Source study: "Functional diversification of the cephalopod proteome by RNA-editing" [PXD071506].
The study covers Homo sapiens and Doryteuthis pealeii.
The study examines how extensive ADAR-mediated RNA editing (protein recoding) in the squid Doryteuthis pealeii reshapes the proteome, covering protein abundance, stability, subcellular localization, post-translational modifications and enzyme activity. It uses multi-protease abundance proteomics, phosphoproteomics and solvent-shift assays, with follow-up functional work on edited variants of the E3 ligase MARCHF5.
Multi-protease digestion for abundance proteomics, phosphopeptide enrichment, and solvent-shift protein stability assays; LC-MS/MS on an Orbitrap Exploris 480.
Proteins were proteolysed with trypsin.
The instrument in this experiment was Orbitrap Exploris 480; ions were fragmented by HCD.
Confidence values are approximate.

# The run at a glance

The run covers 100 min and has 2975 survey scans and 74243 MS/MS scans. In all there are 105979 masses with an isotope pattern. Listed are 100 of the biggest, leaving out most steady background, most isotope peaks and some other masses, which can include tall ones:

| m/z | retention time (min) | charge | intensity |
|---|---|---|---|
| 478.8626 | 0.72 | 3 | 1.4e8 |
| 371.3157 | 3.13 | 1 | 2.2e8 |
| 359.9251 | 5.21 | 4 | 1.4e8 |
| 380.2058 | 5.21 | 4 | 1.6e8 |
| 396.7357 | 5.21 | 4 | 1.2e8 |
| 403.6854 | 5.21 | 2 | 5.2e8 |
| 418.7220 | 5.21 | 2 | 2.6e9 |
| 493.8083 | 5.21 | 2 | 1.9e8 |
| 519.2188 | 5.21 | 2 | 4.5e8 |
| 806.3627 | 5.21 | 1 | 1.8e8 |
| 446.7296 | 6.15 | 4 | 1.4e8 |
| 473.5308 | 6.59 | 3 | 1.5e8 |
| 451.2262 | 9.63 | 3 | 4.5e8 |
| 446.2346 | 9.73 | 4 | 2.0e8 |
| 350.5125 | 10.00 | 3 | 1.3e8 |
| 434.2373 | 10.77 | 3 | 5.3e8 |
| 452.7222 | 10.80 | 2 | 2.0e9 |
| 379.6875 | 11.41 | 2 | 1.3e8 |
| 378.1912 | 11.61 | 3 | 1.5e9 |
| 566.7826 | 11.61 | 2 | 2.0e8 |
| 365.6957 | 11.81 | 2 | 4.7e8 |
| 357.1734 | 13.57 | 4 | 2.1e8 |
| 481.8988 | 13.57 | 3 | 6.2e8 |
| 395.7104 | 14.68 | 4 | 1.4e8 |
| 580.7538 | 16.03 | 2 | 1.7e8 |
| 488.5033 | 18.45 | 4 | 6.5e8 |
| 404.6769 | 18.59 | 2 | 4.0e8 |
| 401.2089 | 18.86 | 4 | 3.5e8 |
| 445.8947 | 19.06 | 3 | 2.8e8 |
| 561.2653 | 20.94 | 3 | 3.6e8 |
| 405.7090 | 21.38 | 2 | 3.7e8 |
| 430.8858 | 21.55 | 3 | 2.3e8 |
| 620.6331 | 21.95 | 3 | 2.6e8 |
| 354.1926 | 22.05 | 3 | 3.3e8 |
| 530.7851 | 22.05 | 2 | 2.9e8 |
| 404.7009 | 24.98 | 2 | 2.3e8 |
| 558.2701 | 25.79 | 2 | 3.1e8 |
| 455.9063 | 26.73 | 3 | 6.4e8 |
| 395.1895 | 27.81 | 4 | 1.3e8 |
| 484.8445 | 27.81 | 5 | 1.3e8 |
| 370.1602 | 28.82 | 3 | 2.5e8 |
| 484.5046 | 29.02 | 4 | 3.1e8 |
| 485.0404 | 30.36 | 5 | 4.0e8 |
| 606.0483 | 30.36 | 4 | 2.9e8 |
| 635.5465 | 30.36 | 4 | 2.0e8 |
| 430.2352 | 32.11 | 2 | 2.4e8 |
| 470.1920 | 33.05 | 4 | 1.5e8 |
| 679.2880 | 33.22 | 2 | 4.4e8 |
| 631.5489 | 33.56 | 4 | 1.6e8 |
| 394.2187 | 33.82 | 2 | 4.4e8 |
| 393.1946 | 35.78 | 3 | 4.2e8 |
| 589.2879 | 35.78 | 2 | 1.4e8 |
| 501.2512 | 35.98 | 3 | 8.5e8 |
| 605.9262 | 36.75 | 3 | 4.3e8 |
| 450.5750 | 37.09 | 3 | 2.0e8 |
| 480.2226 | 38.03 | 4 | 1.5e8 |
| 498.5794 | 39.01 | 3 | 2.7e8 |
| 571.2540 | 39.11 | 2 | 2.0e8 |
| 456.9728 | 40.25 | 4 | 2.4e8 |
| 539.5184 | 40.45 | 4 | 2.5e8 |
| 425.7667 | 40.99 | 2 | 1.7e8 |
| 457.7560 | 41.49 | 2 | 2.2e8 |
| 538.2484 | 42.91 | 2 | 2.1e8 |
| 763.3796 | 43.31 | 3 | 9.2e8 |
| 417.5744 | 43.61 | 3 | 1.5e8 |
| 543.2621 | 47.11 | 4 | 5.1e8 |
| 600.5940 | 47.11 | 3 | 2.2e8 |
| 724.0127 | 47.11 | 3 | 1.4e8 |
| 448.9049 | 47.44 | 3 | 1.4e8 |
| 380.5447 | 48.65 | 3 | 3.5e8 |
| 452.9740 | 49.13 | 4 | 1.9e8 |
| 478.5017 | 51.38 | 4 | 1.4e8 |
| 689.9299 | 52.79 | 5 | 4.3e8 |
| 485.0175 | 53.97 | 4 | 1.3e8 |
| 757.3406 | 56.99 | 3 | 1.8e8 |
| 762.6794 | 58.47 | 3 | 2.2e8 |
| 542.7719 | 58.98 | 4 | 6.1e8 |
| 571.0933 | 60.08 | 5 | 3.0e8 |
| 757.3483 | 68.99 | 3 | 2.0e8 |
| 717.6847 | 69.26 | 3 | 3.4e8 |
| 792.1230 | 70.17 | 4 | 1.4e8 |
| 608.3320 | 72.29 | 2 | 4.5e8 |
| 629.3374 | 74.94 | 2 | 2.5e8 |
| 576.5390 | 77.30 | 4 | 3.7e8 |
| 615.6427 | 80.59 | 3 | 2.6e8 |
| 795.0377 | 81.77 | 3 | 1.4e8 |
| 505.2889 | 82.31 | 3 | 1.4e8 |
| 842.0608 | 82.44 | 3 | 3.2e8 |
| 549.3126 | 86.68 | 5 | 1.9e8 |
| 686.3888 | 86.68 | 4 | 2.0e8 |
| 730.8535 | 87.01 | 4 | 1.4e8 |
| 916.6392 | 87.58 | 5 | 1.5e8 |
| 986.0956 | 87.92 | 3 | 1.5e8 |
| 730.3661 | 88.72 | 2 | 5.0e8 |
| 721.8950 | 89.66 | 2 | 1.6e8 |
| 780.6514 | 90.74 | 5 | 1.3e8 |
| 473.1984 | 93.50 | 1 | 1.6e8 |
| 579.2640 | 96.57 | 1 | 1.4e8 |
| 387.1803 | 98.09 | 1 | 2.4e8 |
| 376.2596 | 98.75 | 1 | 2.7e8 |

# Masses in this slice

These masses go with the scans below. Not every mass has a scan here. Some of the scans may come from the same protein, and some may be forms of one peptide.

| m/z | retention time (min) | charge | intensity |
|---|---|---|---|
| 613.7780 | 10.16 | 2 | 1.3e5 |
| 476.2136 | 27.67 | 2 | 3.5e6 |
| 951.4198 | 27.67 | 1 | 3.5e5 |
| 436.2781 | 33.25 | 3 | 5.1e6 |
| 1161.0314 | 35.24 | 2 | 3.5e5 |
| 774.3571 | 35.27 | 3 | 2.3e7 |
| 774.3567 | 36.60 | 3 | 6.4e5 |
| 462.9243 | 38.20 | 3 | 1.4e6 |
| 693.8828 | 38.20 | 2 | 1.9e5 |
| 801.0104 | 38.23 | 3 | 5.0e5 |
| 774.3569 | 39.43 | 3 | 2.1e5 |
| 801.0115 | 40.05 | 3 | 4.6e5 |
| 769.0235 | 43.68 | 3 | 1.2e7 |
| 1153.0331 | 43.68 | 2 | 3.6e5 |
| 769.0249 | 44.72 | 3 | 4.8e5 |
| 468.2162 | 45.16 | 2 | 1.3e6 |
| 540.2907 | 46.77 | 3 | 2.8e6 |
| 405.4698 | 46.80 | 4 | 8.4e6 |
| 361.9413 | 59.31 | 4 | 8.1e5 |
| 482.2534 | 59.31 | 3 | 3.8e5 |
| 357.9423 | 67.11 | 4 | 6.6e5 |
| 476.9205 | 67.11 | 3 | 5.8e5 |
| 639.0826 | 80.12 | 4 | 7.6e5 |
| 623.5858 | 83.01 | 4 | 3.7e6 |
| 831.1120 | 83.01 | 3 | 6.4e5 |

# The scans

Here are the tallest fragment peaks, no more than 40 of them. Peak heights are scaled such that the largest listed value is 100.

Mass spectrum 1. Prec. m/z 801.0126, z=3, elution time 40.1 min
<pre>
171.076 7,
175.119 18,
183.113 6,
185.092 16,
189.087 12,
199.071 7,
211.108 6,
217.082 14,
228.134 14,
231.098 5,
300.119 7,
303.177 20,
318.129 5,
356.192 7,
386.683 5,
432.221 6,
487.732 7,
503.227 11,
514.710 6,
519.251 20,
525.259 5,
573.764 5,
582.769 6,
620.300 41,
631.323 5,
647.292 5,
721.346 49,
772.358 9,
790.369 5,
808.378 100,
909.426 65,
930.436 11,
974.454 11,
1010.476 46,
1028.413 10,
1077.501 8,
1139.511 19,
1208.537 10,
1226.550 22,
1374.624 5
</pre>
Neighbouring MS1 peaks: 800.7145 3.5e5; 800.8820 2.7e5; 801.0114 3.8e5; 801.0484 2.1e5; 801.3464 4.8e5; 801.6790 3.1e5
Best hit: LNQM[Oxidation]KS[Phospho]TEFSETTSTTSEQR [0.75] or LNQM[Oxidation]KST[Phospho]EFSETTSTTSEQR [0.25]
Positional isomers that this scan does not fully resolve.
From: Clathrin assembly protein AP180 (AP180, Q9U6M6, Doryteuthis pealeii)
Annotation, assuming the first:
  171.076 internal TS-H2O
  175.119 y1
  189.087 internal TS
  199.071 internal SE-H2O
  211.108 b2-NH3
  217.082 internal SE
  228.134 b2
  231.098 internal TE
  300.119 internal SET-H2O
  303.177 y2
  318.129 internal SET
  356.192 b3
  432.221 y3
  503.227 b4
  514.710 b8^2+
  519.251 y4
  582.769 b10-H3PO4^2+
  620.300 y5
  631.323 b5
  647.292 b11-H3PO4^2+
  721.346 y6
  790.369 y7-H2O
  808.378 y7
  909.426 y8
  930.436 b8-H3PO4
  1010.476 y9
  1028.413 b8
  1077.501 b9-H3PO4
  1139.511 y10
  1208.537 y11-H2O
  1226.550 y11

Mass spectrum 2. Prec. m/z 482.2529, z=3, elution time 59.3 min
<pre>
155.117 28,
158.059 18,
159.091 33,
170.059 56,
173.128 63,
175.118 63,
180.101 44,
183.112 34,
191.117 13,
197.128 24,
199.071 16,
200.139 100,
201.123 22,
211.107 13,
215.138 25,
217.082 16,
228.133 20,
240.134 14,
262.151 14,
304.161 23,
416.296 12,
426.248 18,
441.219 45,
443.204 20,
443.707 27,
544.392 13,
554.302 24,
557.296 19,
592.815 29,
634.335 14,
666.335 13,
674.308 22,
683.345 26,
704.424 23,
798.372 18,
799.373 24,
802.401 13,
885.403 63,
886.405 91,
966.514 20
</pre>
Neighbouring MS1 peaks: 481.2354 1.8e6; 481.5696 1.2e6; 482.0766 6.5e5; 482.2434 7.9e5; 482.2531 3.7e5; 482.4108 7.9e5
Best hit: LM[Oxidation]AFDFC[Carbamidomethyl]KIKR [0.99]
From: Clathrin assembly protein AP180 (AP180, Q9U6M6, Doryteuthis pealeii)
Annotation:
  175.118 y1
  197.128 b2-CH4SO
  200.139 y3-NH3^2+
  416.296 y3
  426.248 y6^2+
  544.392 y4
  557.296 y8^2+
  592.815 y9^2+
  634.335 y10-CH4SO^2+
  666.335 y10^2+
  704.424 y5
  966.514 y7

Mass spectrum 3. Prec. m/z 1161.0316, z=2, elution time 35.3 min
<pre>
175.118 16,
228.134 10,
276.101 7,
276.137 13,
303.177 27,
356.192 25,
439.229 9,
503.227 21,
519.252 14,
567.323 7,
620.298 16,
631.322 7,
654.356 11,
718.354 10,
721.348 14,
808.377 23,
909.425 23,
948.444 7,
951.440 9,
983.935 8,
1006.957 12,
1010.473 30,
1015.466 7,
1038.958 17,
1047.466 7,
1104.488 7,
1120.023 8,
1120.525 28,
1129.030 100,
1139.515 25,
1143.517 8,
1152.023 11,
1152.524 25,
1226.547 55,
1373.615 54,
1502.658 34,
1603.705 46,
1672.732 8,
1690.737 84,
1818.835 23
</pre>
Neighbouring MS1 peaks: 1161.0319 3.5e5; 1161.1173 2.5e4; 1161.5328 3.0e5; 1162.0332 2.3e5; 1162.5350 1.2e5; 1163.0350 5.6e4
Best hit: LNQM[Oxidation]KSTEFSETTSTTSEQR [0.99]
From: Clathrin assembly protein AP180 (AP180, Q9U6M6, Doryteuthis pealeii)
Annotation:
  175.118 y1
  228.134 b2
  276.101 internal QM[Oxidation]
  276.137 internal M[Oxidation]K
  303.177 y2
  356.192 b3
  439.229 b4-CH4SO
  503.227 b4
  519.252 y4
  567.323 b5-CH4SO
  620.298 y5
  631.322 b5
  654.356 b6-CH4SO
  718.354 b6
  721.348 y6
  808.377 y7
  909.425 y8
  948.444 b8
  1010.473 y9
  1015.466 y18-CH4SO^2+
  1038.958 y18-NH3^2+
  1047.466 y18^2+
  1104.488 y19^2+
  1129.030 precursor-CH4SO^2+
  1139.515 y10
  1152.023 precursor-H2O^2+
  1152.524 precursor-NH3^2+
  1226.547 y11
  1373.615 y12
  1502.658 y13
  1603.705 y14
  1672.732 y15-H2O
  1690.737 y15
  1818.835 y16

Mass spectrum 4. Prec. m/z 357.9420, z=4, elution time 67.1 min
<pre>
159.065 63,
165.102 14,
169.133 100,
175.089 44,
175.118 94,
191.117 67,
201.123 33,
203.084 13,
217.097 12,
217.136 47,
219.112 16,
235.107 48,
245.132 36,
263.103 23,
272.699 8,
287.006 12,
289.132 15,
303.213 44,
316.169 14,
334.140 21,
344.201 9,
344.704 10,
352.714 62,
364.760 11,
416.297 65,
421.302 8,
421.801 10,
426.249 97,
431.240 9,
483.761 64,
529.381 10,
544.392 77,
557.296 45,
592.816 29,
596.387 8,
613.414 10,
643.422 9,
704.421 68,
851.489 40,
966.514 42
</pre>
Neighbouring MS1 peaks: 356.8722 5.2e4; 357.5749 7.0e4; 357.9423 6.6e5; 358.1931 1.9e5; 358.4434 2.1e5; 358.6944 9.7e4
Relative to scan 2, the neutral mass is about 16.00 Da lighter. Recurring here: scan 2's y1, y3, y4, y5, y6^2+, y7, y8^2+ and y9^2+.
Best hit: LMAFDFC[Carbamidomethyl]KIKR [0.99]
From: Clathrin assembly protein AP180 (AP180, Q9U6M6, Doryteuthis pealeii)
Annotation:
  175.089 internal MA-CO
  175.118 y1
  191.117 internal AF-CO
  203.084 internal MA
  217.136 a2
  219.112 internal AF
  235.107 internal FD-CO
  245.132 b2
  263.103 internal FD
  272.699 y4^2+
  289.132 internal C[Carbamidomethyl]K
  303.213 y2
  316.169 b3
  334.140 internal AFD
  344.201 y5-NH3^2+
  352.714 y5^2+
  416.297 y3
  426.249 y6^2+
  483.761 y7^2+
  544.392 y4
  557.296 y8^2+
  592.816 y9^2+
  704.421 y5
  851.489 y6
  966.514 y7

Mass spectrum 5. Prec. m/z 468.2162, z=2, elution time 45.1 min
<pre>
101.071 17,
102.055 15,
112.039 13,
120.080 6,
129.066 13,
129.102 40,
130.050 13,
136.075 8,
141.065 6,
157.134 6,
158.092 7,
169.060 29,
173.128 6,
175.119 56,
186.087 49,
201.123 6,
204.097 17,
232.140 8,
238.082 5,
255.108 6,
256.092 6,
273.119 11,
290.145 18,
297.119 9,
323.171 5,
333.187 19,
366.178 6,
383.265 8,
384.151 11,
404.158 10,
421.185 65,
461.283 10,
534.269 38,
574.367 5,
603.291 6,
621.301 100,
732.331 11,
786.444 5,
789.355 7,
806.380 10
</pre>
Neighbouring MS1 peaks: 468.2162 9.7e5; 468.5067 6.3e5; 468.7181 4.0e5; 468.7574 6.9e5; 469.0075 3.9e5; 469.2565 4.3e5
Best hit: [Acetyl]-SGQSIMDR [0.99]
From: Clathrin assembly protein AP180 (AP180, Q9U6M6, Doryteuthis pealeii)
Annotation:
  101.071 imm Q
  102.055 a1
  130.050 b1
  158.092 y1-NH3
  169.060 b2-H2O
  173.128 internal SI-CO
  175.119 y1
  186.087 internal GQ
  201.123 internal SI
  273.119 y2-NH3
  290.145 y2
  297.119 b3-H2O
  366.178 y6-H2O^2+
  384.151 b4-H2O
  404.158 y3-NH3
  421.185 y3
  534.269 y4
  603.291 y5-H2O
  621.301 y5
  732.331 y6-NH3
  789.355 y7-NH3
  806.380 y7

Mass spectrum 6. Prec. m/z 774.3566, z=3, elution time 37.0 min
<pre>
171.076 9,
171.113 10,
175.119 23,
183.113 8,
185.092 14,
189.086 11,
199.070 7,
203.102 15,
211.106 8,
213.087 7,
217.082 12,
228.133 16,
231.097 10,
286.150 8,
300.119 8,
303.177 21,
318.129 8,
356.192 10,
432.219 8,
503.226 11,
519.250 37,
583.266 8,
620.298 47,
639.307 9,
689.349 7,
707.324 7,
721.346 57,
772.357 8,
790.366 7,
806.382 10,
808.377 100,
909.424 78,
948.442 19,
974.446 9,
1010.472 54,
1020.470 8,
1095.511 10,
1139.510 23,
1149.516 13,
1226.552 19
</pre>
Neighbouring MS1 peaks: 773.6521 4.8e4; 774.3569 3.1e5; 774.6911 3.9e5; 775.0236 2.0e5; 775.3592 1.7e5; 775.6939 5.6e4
Same neutral mass as scan 3, in a different charge state, but 2 min later. The peaks in common include that scan's y4, y5, y6, y7, y8, y9, y10 and y11.
Best hit: LNQM[Oxidation]KSTEFSETTSTTSEQR [0.99]
From: Clathrin assembly protein AP180 (AP180, Q9U6M6, Doryteuthis pealeii)
Annotation:
  171.076 internal ST-H2O
  175.119 y1
  185.092 internal TT-H2O
  189.086 internal ST
  199.070 internal SE-H2O
  203.102 internal TT
  211.106 b2-NH3
  213.087 internal TE-H2O
  217.082 internal SE
  228.133 b2
  231.097 internal TE
  286.150 y2-NH3
  300.119 internal STE-H2O
  303.177 y2
  318.129 internal STE
  356.192 b3
  432.219 y3
  503.226 b4
  519.250 y4
  583.266 b10-NH3^2+
  620.298 y5
  721.346 y6
  790.366 y7-H2O
  808.377 y7
  909.424 y8
  948.442 b8
  1010.472 y9
  1095.511 b9
  1139.510 y10
  1226.552 y11

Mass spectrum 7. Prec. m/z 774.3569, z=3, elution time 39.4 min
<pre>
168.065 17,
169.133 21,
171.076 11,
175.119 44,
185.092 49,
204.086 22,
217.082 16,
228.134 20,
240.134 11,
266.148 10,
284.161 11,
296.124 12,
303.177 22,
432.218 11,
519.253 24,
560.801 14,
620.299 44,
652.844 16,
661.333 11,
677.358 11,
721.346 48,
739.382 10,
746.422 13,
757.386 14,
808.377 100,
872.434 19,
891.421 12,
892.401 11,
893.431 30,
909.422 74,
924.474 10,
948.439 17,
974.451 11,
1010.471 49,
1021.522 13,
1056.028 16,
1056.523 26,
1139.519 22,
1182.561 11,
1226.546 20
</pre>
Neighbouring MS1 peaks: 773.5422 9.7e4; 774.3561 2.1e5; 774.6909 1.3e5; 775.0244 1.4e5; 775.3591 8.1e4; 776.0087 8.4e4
Same neutral mass as scan 3, at another charge, but 4 min later. Recurring here: that scan's y4, y5, y6, y7, y8, y9, y10 and y11.
Best hit: LNQM[Oxidation]KSTEFSETTSTTSEQR [0.99]
From: Clathrin assembly protein AP180 (AP180, Q9U6M6, Doryteuthis pealeii)
Annotation:
  175.119 y1
  217.082 internal SE
  228.134 b2
  303.177 y2
  432.218 y3
  519.253 y4
  620.299 y5
  721.346 y6
  808.377 y7
  891.421 y8-H2O
  892.401 y8-NH3
  909.422 y8
  948.439 b8
  1010.471 y9
  1139.519 y10
  1226.546 y11

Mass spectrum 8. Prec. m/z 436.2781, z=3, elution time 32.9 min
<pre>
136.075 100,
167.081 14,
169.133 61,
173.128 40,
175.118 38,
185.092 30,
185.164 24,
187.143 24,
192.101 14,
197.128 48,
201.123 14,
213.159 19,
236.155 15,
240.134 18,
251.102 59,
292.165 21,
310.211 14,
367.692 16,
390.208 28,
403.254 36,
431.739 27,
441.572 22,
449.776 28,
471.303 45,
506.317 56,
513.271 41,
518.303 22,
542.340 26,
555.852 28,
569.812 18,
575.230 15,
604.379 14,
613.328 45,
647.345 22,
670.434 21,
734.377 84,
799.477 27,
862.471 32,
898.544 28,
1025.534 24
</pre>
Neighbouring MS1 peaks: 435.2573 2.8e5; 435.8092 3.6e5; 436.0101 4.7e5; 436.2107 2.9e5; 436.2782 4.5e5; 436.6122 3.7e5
Best hit: VPVIVEKAPKAR [0.99]
From: Gamma-aminobutyric acid receptor-associated protein-like 1 (GABARAPL1, Q9H0R8, Homo sapiens) (or a close relative)
Annotation:
  169.133 a2
  175.118 y1
  197.128 b2
  236.155 y4^2+
  310.211 internal PVI
  403.254 y11^3+
  449.776 y8^2+
  471.303 y4
  506.317 y9^2+
  542.340 y5
  555.852 y10^2+
  604.379 y11^2+
  670.434 y6
  799.477 y7
  898.544 y8

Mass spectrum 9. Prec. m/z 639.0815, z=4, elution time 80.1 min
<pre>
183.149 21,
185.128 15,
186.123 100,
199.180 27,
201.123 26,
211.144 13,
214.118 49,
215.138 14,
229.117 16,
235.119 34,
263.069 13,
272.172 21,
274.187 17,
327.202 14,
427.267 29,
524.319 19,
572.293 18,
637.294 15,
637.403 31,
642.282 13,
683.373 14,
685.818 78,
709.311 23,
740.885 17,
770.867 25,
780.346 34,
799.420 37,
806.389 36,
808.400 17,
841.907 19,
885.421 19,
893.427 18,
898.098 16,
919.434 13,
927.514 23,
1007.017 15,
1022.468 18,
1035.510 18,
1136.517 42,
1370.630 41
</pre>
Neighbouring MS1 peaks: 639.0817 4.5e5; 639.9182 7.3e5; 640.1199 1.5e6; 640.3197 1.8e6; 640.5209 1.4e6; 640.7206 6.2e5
Best hit: GQKIPIFSAAGLPHNEIAAQIC[Cysteinyl]R [0.80]
From: V-type proton ATPase subunit B, brain isoform (ATP6V1B2, P21281, Homo sapiens) (or a close relative), if the peptide is right
Annotation:
  183.149 internal IP-CO
  185.128 internal IA
  211.144 internal IP
  235.119 internal PH
  427.267 b4
  524.319 b5
  637.294 y10^2+
  637.403 b6
  685.818 y11^2+
  709.311 y5
  770.867 y13^2+
  780.346 y6
  806.389 y14^2+
  841.907 y15^2+
  885.421 y16^2+
  893.427 y7
  1022.468 y8
  1136.517 y9
  1370.630 y11

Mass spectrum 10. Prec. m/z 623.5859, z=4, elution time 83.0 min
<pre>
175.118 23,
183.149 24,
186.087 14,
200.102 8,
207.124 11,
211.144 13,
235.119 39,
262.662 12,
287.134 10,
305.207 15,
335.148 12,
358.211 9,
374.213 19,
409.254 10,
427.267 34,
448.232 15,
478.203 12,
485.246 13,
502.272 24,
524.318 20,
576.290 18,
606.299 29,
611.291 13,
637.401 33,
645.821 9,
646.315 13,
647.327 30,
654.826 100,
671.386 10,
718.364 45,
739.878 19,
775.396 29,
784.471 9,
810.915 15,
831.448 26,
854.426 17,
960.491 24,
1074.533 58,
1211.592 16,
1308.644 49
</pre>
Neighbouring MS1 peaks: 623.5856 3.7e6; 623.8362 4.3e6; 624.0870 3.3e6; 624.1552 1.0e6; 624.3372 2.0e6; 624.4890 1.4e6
Best hit: GQKIPIFSAAGLPHNEIAAQIC[Carbamidomethyl]R [0.99]
From: V-type proton ATPase subunit B, brain isoform (ATP6V1B2, P21281, Homo sapiens) (or a close relative)
Annotation:
  175.118 y1
  183.149 internal IP-CO
  186.087 b2
  200.102 internal AQ
  207.124 internal PH-CO
  211.144 internal IP
  235.119 internal PH
  262.662 b5^2+
  287.134 internal SAAG
  335.148 y2
  358.211 internal PIF
  409.254 b4-H2O
  427.267 b4
  448.232 y3
  478.203 internal PHNE
  524.318 b5
  576.290 y4
  606.299 y10^2+
  637.401 b6
  645.821 y11-H2O^2+
  646.315 y11-NH3^2+
  647.327 y5
  654.826 y11^2+
  718.364 y6
  739.878 y13^2+
  775.396 y14^2+
  784.471 b7
  810.915 y15^2+
  831.448 y7
  854.426 y16^2+
  960.491 y8
  1074.533 y9
  1211.592 y10
  1308.644 y11

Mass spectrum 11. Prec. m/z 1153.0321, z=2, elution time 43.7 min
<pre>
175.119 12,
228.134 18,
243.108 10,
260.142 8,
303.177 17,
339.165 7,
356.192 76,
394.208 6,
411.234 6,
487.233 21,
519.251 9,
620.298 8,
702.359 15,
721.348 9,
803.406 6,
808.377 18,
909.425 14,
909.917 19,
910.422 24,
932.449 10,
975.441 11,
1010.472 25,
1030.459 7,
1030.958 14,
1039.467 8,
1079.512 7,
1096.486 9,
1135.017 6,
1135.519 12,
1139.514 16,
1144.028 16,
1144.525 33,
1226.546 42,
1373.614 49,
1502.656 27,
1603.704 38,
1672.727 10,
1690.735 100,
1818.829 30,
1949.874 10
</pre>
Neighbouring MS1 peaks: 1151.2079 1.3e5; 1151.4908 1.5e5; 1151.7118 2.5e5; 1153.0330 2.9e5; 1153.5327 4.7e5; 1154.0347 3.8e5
Compared with scan 6, the neutral mass is about 16.00 Da lighter. The peaks in common include that scan's y4, y5, y6, y7, y8, y9, y10 and y11. Shifted by that mass: that scan's b4 to 487.233, b8 to 932.449, b9 to 1079.512.
Best hit: LNQMKSTEFSETTSTTSEQR [0.99]
From: Clathrin assembly protein AP180 (AP180, Q9U6M6, Doryteuthis pealeii)
Annotation:
  175.119 y1
  228.134 b2
  243.108 internal NQ
  260.142 internal MK
  303.177 y2
  339.165 b3-NH3
  356.192 b3
  487.233 b4
  519.251 y4
  620.298 y5
  702.359 b6
  721.348 y6
  803.406 b7
  808.377 y7
  909.425 y8
  909.917 y16^2+
  910.422 y16^2+ iso1
  932.449 b8
  975.441 y17^2+
  1010.472 y9
  1030.459 y18-H2O^2+
  1030.958 y18-NH3^2+
  1039.467 y18^2+
  1079.512 b9
  1096.486 y19^2+
  1139.514 y10
  1144.028 precursor-H2O^2+
  1144.525 precursor-NH3^2+
  1226.546 y11
  1373.614 y12
  1502.656 y13
  1603.704 y14
  1672.727 y15-H2O
  1690.735 y15
  1818.829 y16
  1949.874 y17

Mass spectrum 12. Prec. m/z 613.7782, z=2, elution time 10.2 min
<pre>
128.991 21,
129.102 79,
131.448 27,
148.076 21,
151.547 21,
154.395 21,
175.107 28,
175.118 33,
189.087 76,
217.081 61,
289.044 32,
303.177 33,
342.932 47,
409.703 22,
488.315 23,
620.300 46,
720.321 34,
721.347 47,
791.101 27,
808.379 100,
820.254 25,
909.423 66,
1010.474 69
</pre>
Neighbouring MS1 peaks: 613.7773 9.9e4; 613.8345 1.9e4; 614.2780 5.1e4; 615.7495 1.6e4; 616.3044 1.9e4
Relative to scan 11, this peptide measures about 1078.51 Da lighter. The peaks in common include that scan's y1, y2, y5, y6, y7, y8 and y9.
Best hit: SETTSTTSEQR [0.99]
From: Clathrin assembly protein AP180 (AP180, Q9U6M6, Doryteuthis pealeii)
Annotation:
  175.118 y1
  189.087 a2
  217.081 b2
  303.177 y2
  620.300 y5
  721.347 y6
  808.379 y7
  909.423 y8
  1010.474 y9

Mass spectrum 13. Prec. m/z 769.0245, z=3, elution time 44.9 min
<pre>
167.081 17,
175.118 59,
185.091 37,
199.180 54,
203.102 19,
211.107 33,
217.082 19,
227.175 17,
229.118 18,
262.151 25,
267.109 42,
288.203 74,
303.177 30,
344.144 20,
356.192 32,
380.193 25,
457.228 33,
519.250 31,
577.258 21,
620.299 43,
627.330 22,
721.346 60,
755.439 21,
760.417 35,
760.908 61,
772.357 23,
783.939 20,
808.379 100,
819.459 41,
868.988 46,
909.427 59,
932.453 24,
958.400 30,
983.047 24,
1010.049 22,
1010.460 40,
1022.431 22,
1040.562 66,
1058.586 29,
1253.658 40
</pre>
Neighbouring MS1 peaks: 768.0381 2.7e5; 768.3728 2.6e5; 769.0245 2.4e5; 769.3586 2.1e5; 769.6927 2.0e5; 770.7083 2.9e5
The same neutral mass as scan 11, in a different charge state. Recurring here: that scan's b8, y1, y2, y4, y5, y6, y7 and y8.
Best hit: LNQMKSTEFSETTSTTSEQR [0.99]
From: Clathrin assembly protein AP180 (AP180, Q9U6M6, Doryteuthis pealeii)
Annotation:
  175.118 y1
  211.107 b2-NH3
  303.177 y2
  356.192 b3
  519.250 y4
  620.299 y5
  721.346 y6
  808.379 y7
  909.427 y8
  932.453 b8

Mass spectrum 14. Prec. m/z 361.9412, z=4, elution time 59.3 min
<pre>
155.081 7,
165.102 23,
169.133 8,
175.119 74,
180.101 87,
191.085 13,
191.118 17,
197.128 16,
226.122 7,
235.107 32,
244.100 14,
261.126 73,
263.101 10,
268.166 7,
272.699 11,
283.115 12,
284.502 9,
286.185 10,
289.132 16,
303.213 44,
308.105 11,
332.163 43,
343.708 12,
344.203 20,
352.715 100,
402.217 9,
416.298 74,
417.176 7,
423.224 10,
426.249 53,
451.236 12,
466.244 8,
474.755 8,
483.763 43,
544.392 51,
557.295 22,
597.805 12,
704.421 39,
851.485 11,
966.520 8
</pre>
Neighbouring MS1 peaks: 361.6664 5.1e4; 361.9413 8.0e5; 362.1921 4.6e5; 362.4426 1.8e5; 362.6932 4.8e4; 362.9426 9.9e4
Same neutral mass as scan 2, at another charge and at about the same time. Recurring here: scan 2's y1, y3, y4, y5, y6^2+, y7 and y8^2+.
Best hit: LM[Oxidation]AFDFC[Carbamidomethyl]KIKR [0.99]
From: Clathrin assembly protein AP180 (AP180, Q9U6M6, Doryteuthis pealeii)
Annotation:
  175.119 y1
  197.128 b2-CH4SO
  235.107 internal FD-CO
  261.126 b2
  263.101 internal FD
  268.166 b3-CH4SO
  272.699 y4^2+
  284.502 y6^3+
  286.185 y2-NH3
  289.132 internal C[Carbamidomethyl]K
  303.213 y2
  308.105 internal FC[Carbamidomethyl]
  332.163 b3
  344.203 y5-NH3^2+
  352.715 y5^2+
  402.217 internal C[Carbamidomethyl]KI
  416.298 y3
  426.249 y6^2+
  474.755 y7-H2O^2+
  483.763 y7^2+
  544.392 y4
  557.295 y8^2+
  704.421 y5
  851.485 y6
  966.520 y7

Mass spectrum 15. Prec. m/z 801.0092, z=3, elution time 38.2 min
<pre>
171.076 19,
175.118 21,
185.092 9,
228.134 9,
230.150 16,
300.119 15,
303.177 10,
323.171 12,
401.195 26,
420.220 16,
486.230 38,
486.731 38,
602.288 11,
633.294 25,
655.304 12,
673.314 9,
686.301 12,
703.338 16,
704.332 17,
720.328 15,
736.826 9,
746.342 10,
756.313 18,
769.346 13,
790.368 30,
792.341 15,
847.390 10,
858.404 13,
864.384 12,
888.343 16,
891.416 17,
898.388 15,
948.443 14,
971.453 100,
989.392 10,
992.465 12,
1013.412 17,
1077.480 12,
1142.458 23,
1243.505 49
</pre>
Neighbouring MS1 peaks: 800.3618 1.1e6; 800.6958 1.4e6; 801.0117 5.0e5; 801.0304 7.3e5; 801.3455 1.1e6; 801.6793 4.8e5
Compared with scan 7, this peptide measures about 79.96 Da heavier. The peaks in common include that scan's b2, b8, y1 and y2. Moved by the same mass: scan 7's y7 to 888.343, y8 to 989.392.
Best hit: LNQM[Oxidation]KSTEFSETTSTTS[Phospho]EQR [0.60] or LNQM[Oxidation]KSTEFSETTSTT[Phospho]SEQR [0.35]
Positional isomers that this scan does not fully resolve.
From: Clathrin assembly protein AP180 (AP180, Q9U6M6, Doryteuthis pealeii)
Annotation, assuming the first:
  175.118 y1
  228.134 b2
  303.177 y2
  401.195 b7-H2O^2+
  602.288 y5-H3PO4
  703.338 y6-H3PO4
  790.368 y7-H3PO4
  792.341 b14-NH3^2+
  888.343 y7
  891.416 y8-H3PO4
  948.443 b8
  989.392 y8
  992.465 y9-H3PO4

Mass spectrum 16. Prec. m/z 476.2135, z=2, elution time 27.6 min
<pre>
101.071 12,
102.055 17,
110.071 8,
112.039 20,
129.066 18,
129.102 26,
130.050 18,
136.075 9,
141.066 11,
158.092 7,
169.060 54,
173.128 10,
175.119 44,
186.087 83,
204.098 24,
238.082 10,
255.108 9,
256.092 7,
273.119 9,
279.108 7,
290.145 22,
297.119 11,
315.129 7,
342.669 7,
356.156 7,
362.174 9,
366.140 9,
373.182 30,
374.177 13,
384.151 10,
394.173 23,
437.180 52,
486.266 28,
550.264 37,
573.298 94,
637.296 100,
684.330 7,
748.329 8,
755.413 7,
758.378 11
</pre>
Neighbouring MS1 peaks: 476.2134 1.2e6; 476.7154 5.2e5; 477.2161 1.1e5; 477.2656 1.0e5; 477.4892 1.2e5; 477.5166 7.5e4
Against scan 5, this peptide measures about 15.99 Da heavier. Shared peaks include scan 5's b1, y1 and y2. Shifted by that mass: scan 5's y3 to 437.180, y4 to 550.264, y5 to 637.296.
Best hit: [Acetyl]-SGQSIM[Oxidation]DR [0.99]
From: Clathrin assembly protein AP180 (AP180, Q9U6M6, Doryteuthis pealeii)
Annotation:
  101.071 imm Q
  102.055 a1
  130.050 b1
  158.092 y1-NH3
  169.060 b2-H2O
  175.119 y1
  186.087 internal GQ
  273.119 y2-NH3
  290.145 y2
  297.119 b3-H2O
  315.129 b3
  373.182 y3-CH4SO
  374.177 y6-H2O^2+
  384.151 b4-H2O
  437.180 y3
  486.266 y4-CH4SO
  550.264 y4
  573.298 y5-CH4SO
  637.296 y5
  748.329 y6-NH3
  758.378 y7-CH4SO

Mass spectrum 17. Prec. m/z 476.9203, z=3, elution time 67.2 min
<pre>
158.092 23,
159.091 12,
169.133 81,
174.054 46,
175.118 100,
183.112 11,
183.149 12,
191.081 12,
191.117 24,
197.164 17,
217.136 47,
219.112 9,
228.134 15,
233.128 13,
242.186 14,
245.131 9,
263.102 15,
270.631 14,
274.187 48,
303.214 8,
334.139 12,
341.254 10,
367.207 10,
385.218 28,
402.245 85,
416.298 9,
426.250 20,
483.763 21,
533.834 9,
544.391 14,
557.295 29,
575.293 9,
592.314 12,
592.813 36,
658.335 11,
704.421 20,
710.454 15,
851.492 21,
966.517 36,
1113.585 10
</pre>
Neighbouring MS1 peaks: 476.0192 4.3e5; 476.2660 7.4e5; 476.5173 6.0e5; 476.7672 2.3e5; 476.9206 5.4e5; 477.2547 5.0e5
The same neutral mass as scan 4, at another charge and at about the same time. Recurring here: scan 4's y4, y5, y6, y6^2+, y7, y7^2+, y8^2+ and y9^2+.
Best hit: LMAFDFC[Carbamidomethyl]KIKR [0.99]
From: Clathrin assembly protein AP180 (AP180, Q9U6M6, Doryteuthis pealeii)
Annotation:
  158.092 y1-NH3
  175.118 y1
  191.117 internal AF-CO
  217.136 a2
  219.112 internal AF
  242.186 internal KI
  245.131 b2
  263.102 internal FD
  303.214 y2
  334.139 internal AFD
  416.298 y3
  426.250 y6^2+
  483.763 y7^2+
  544.391 y4
  557.295 y8^2+
  592.813 y9^2+
  658.335 y10^2+
  704.421 y5
  851.492 y6
  966.517 y7
  1113.585 y8

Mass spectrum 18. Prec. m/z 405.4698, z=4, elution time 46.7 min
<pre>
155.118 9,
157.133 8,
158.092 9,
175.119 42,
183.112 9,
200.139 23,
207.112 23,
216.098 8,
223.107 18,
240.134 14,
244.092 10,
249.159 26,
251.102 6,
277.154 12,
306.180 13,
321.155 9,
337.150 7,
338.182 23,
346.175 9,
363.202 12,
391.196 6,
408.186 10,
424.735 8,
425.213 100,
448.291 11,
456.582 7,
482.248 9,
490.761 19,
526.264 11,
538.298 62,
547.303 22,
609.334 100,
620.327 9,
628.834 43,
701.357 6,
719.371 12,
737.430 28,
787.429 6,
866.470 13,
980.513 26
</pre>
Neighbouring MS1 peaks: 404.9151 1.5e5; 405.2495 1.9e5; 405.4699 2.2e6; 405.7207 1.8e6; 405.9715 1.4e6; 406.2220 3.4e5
Best hit: YAKYLNEKAISYR [0.99]
From: Clathrin assembly protein AP180 (AP180, Q9U6M6, Doryteuthis pealeii)
Annotation:
  158.092 y1-NH3
  175.119 y1
  200.139 internal AK
  207.112 a2
  216.098 internal NE-CO
  223.107 internal SY-CO
  244.092 internal NE
  249.159 internal YL-CO
  251.102 internal SY
  277.154 internal YL
  321.155 y2-NH3
  338.182 y2
  346.175 b3-NH3
  363.202 b3
  391.196 internal YLN
  408.186 y3-NH3
  424.735 y7-H2O^2+
  425.213 y3
  482.248 b12^3+
  490.761 y8^2+
  526.264 b4
  538.298 y4
  547.303 y9^2+
  609.334 y5
  620.327 y10-NH3^2+
  628.834 y10^2+
  737.430 y6
  866.470 y7
  980.513 y8

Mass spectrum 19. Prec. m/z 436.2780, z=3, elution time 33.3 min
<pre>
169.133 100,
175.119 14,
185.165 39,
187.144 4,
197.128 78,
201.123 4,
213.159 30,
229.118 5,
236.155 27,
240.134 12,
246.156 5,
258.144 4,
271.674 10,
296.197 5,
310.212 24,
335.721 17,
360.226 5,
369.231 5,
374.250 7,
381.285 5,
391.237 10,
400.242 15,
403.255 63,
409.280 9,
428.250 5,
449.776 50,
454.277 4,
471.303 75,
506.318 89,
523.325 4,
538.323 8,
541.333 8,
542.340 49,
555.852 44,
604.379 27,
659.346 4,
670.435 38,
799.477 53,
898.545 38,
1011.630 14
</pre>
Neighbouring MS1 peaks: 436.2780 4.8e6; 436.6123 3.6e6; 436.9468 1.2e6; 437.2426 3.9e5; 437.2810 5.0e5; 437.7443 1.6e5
Same precursor as scan 8 and at about the same time. The peaks in common include scan 8's y6, y7, y8, y8^2+, y9^2+, y10^2+, y11^2+ and y11^3+.
Best hit: VPVIVEKAPKAR [0.99]
From: Gamma-aminobutyric acid receptor-associated protein-like 1 (GABARAPL1, Q9H0R8, Homo sapiens) (or a close relative)
Annotation:
  169.133 a2
  175.119 y1
  185.165 internal VI-CO
  197.128 b2
  201.123 internal VE-CO
  213.159 internal VI
  229.118 internal VE
  236.155 y4^2+
  240.134 internal EK-H2O
  246.156 y2
  258.144 internal EK
  271.674 y5^2+
  296.197 b3
  310.212 internal PVI
  335.721 y6^2+
  374.250 y3
  381.285 a4
  391.237 y7-H2O^2+
  400.242 y7^2+
  403.255 y11^3+
  409.280 b4
  428.250 internal VEKA
  449.776 y8^2+
  454.277 y4-NH3
  471.303 y4
  506.318 y9^2+
  538.323 internal PVIVE
  542.340 y5
  555.852 y10^2+
  604.379 y11^2+
  670.435 y6
  799.477 y7
  898.545 y8
  1011.630 y9

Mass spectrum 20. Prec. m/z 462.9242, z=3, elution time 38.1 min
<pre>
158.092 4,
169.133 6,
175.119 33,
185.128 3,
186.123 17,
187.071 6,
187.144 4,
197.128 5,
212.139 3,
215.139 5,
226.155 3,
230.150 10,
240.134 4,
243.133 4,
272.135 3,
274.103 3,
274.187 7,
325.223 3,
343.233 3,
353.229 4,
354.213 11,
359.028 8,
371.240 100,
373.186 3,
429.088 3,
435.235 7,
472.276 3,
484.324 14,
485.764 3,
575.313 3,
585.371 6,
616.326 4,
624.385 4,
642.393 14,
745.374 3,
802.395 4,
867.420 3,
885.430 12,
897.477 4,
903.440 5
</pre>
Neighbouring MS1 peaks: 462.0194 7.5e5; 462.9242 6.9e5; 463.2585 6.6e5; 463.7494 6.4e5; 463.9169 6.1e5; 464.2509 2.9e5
Best hit: TKIESGEGTIPVR [0.99]
From: Double-stranded RNA-specific editase 1 (ADARB1, P78563, Homo sapiens)
Annotation:
  158.092 y1-NH3
  169.133 internal PV-CO
  175.119 y1
  186.123 y3^2+
  187.071 internal GE
  187.144 internal TI-CO
  197.128 internal PV
  212.139 b2-H2O
  215.139 internal TI
  230.150 b2
  243.133 internal IE
  274.103 internal ESG
  274.187 y2
  325.223 b3-H2O
  343.233 b3
  353.229 y3-H2O
  354.213 y3-NH3
  371.240 y3
  373.186 b7^2+
  472.276 b4
  484.324 y4
  585.371 y5
  616.326 b6
  624.385 y6-H2O
  642.393 y6
  745.374 b7
  802.395 b8
  885.430 b9-H2O
  897.477 y9-H2O
  903.440 b9

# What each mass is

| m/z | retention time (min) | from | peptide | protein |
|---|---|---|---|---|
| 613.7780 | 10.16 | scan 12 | SETTSTTSEQR | AP180 |
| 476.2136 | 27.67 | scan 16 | [Acetyl]-SGQSIM[Oxidation]DR | AP180 |
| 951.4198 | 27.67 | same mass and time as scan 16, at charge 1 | [Acetyl]-SGQSIM[Oxidation]DR | AP180 |
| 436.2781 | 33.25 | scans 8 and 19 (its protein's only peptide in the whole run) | VPVIVEKAPKAR | GABARAPL1 (or a close relative) (rests on one peptide) |
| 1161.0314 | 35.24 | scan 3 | LNQM[Oxidation]KSTEFSETTSTTSEQR | AP180 |
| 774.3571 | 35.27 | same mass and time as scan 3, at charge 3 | LNQM[Oxidation]KSTEFSETTSTTSEQR | AP180 |
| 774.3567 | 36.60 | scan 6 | LNQM[Oxidation]KSTEFSETTSTTSEQR | AP180 |
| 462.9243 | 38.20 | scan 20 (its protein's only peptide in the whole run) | TKIESGEGTIPVR | ADARB1 (rests on one peptide) |
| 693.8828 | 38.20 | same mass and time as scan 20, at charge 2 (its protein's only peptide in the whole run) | TKIESGEGTIPVR | ADARB1 (rests on one peptide) |
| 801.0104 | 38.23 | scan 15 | LNQM[Oxidation]KSTEFSETTSTTS[Phospho]EQR (site uncertain) | AP180 |
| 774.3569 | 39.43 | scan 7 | LNQM[Oxidation]KSTEFSETTSTTSEQR | AP180 |
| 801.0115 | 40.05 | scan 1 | LNQM[Oxidation]KS[Phospho]TEFSETTSTTSEQR (site uncertain) | AP180 |
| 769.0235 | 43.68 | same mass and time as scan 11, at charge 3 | LNQMKSTEFSETTSTTSEQR | AP180 |
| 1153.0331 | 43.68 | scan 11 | LNQMKSTEFSETTSTTSEQR | AP180 |
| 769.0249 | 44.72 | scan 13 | LNQMKSTEFSETTSTTSEQR | AP180 |
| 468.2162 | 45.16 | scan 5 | [Acetyl]-SGQSIMDR | AP180 |
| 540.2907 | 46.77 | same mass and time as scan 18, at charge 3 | YAKYLNEKAISYR | AP180 |
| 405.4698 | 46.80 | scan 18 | YAKYLNEKAISYR | AP180 |
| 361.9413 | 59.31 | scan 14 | LM[Oxidation]AFDFC[Carbamidomethyl]KIKR | AP180 |
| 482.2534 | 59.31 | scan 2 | LM[Oxidation]AFDFC[Carbamidomethyl]KIKR | AP180 |
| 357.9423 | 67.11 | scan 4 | LMAFDFC[Carbamidomethyl]KIKR | AP180 |
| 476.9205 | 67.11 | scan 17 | LMAFDFC[Carbamidomethyl]KIKR | AP180 |
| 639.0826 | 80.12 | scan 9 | GQKIPIFSAAGLPHNEIAAQIC[Cysteinyl]R (uncertain) | ATP6V1B2 (or a close relative), if the peptide is right |
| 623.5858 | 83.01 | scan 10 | GQKIPIFSAAGLPHNEIAAQIC[Carbamidomethyl]R | ATP6V1B2 (or a close relative) |
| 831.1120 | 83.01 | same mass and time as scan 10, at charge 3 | GQKIPIFSAAGLPHNEIAAQIC[Carbamidomethyl]R | ATP6V1B2 (or a close relative) |

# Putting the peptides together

- Scans 1, 2, 3, 4, 5, 6, 7, 11, 12, 13, 14, 15, 16, 17 and 18: 5 peptides of Clathrin assembly protein AP180 (AP180, Q9U6M6, Doryteuthis pealeii). These scans cover residues 2-9, 147-170 and 354-373 of its 751 residues.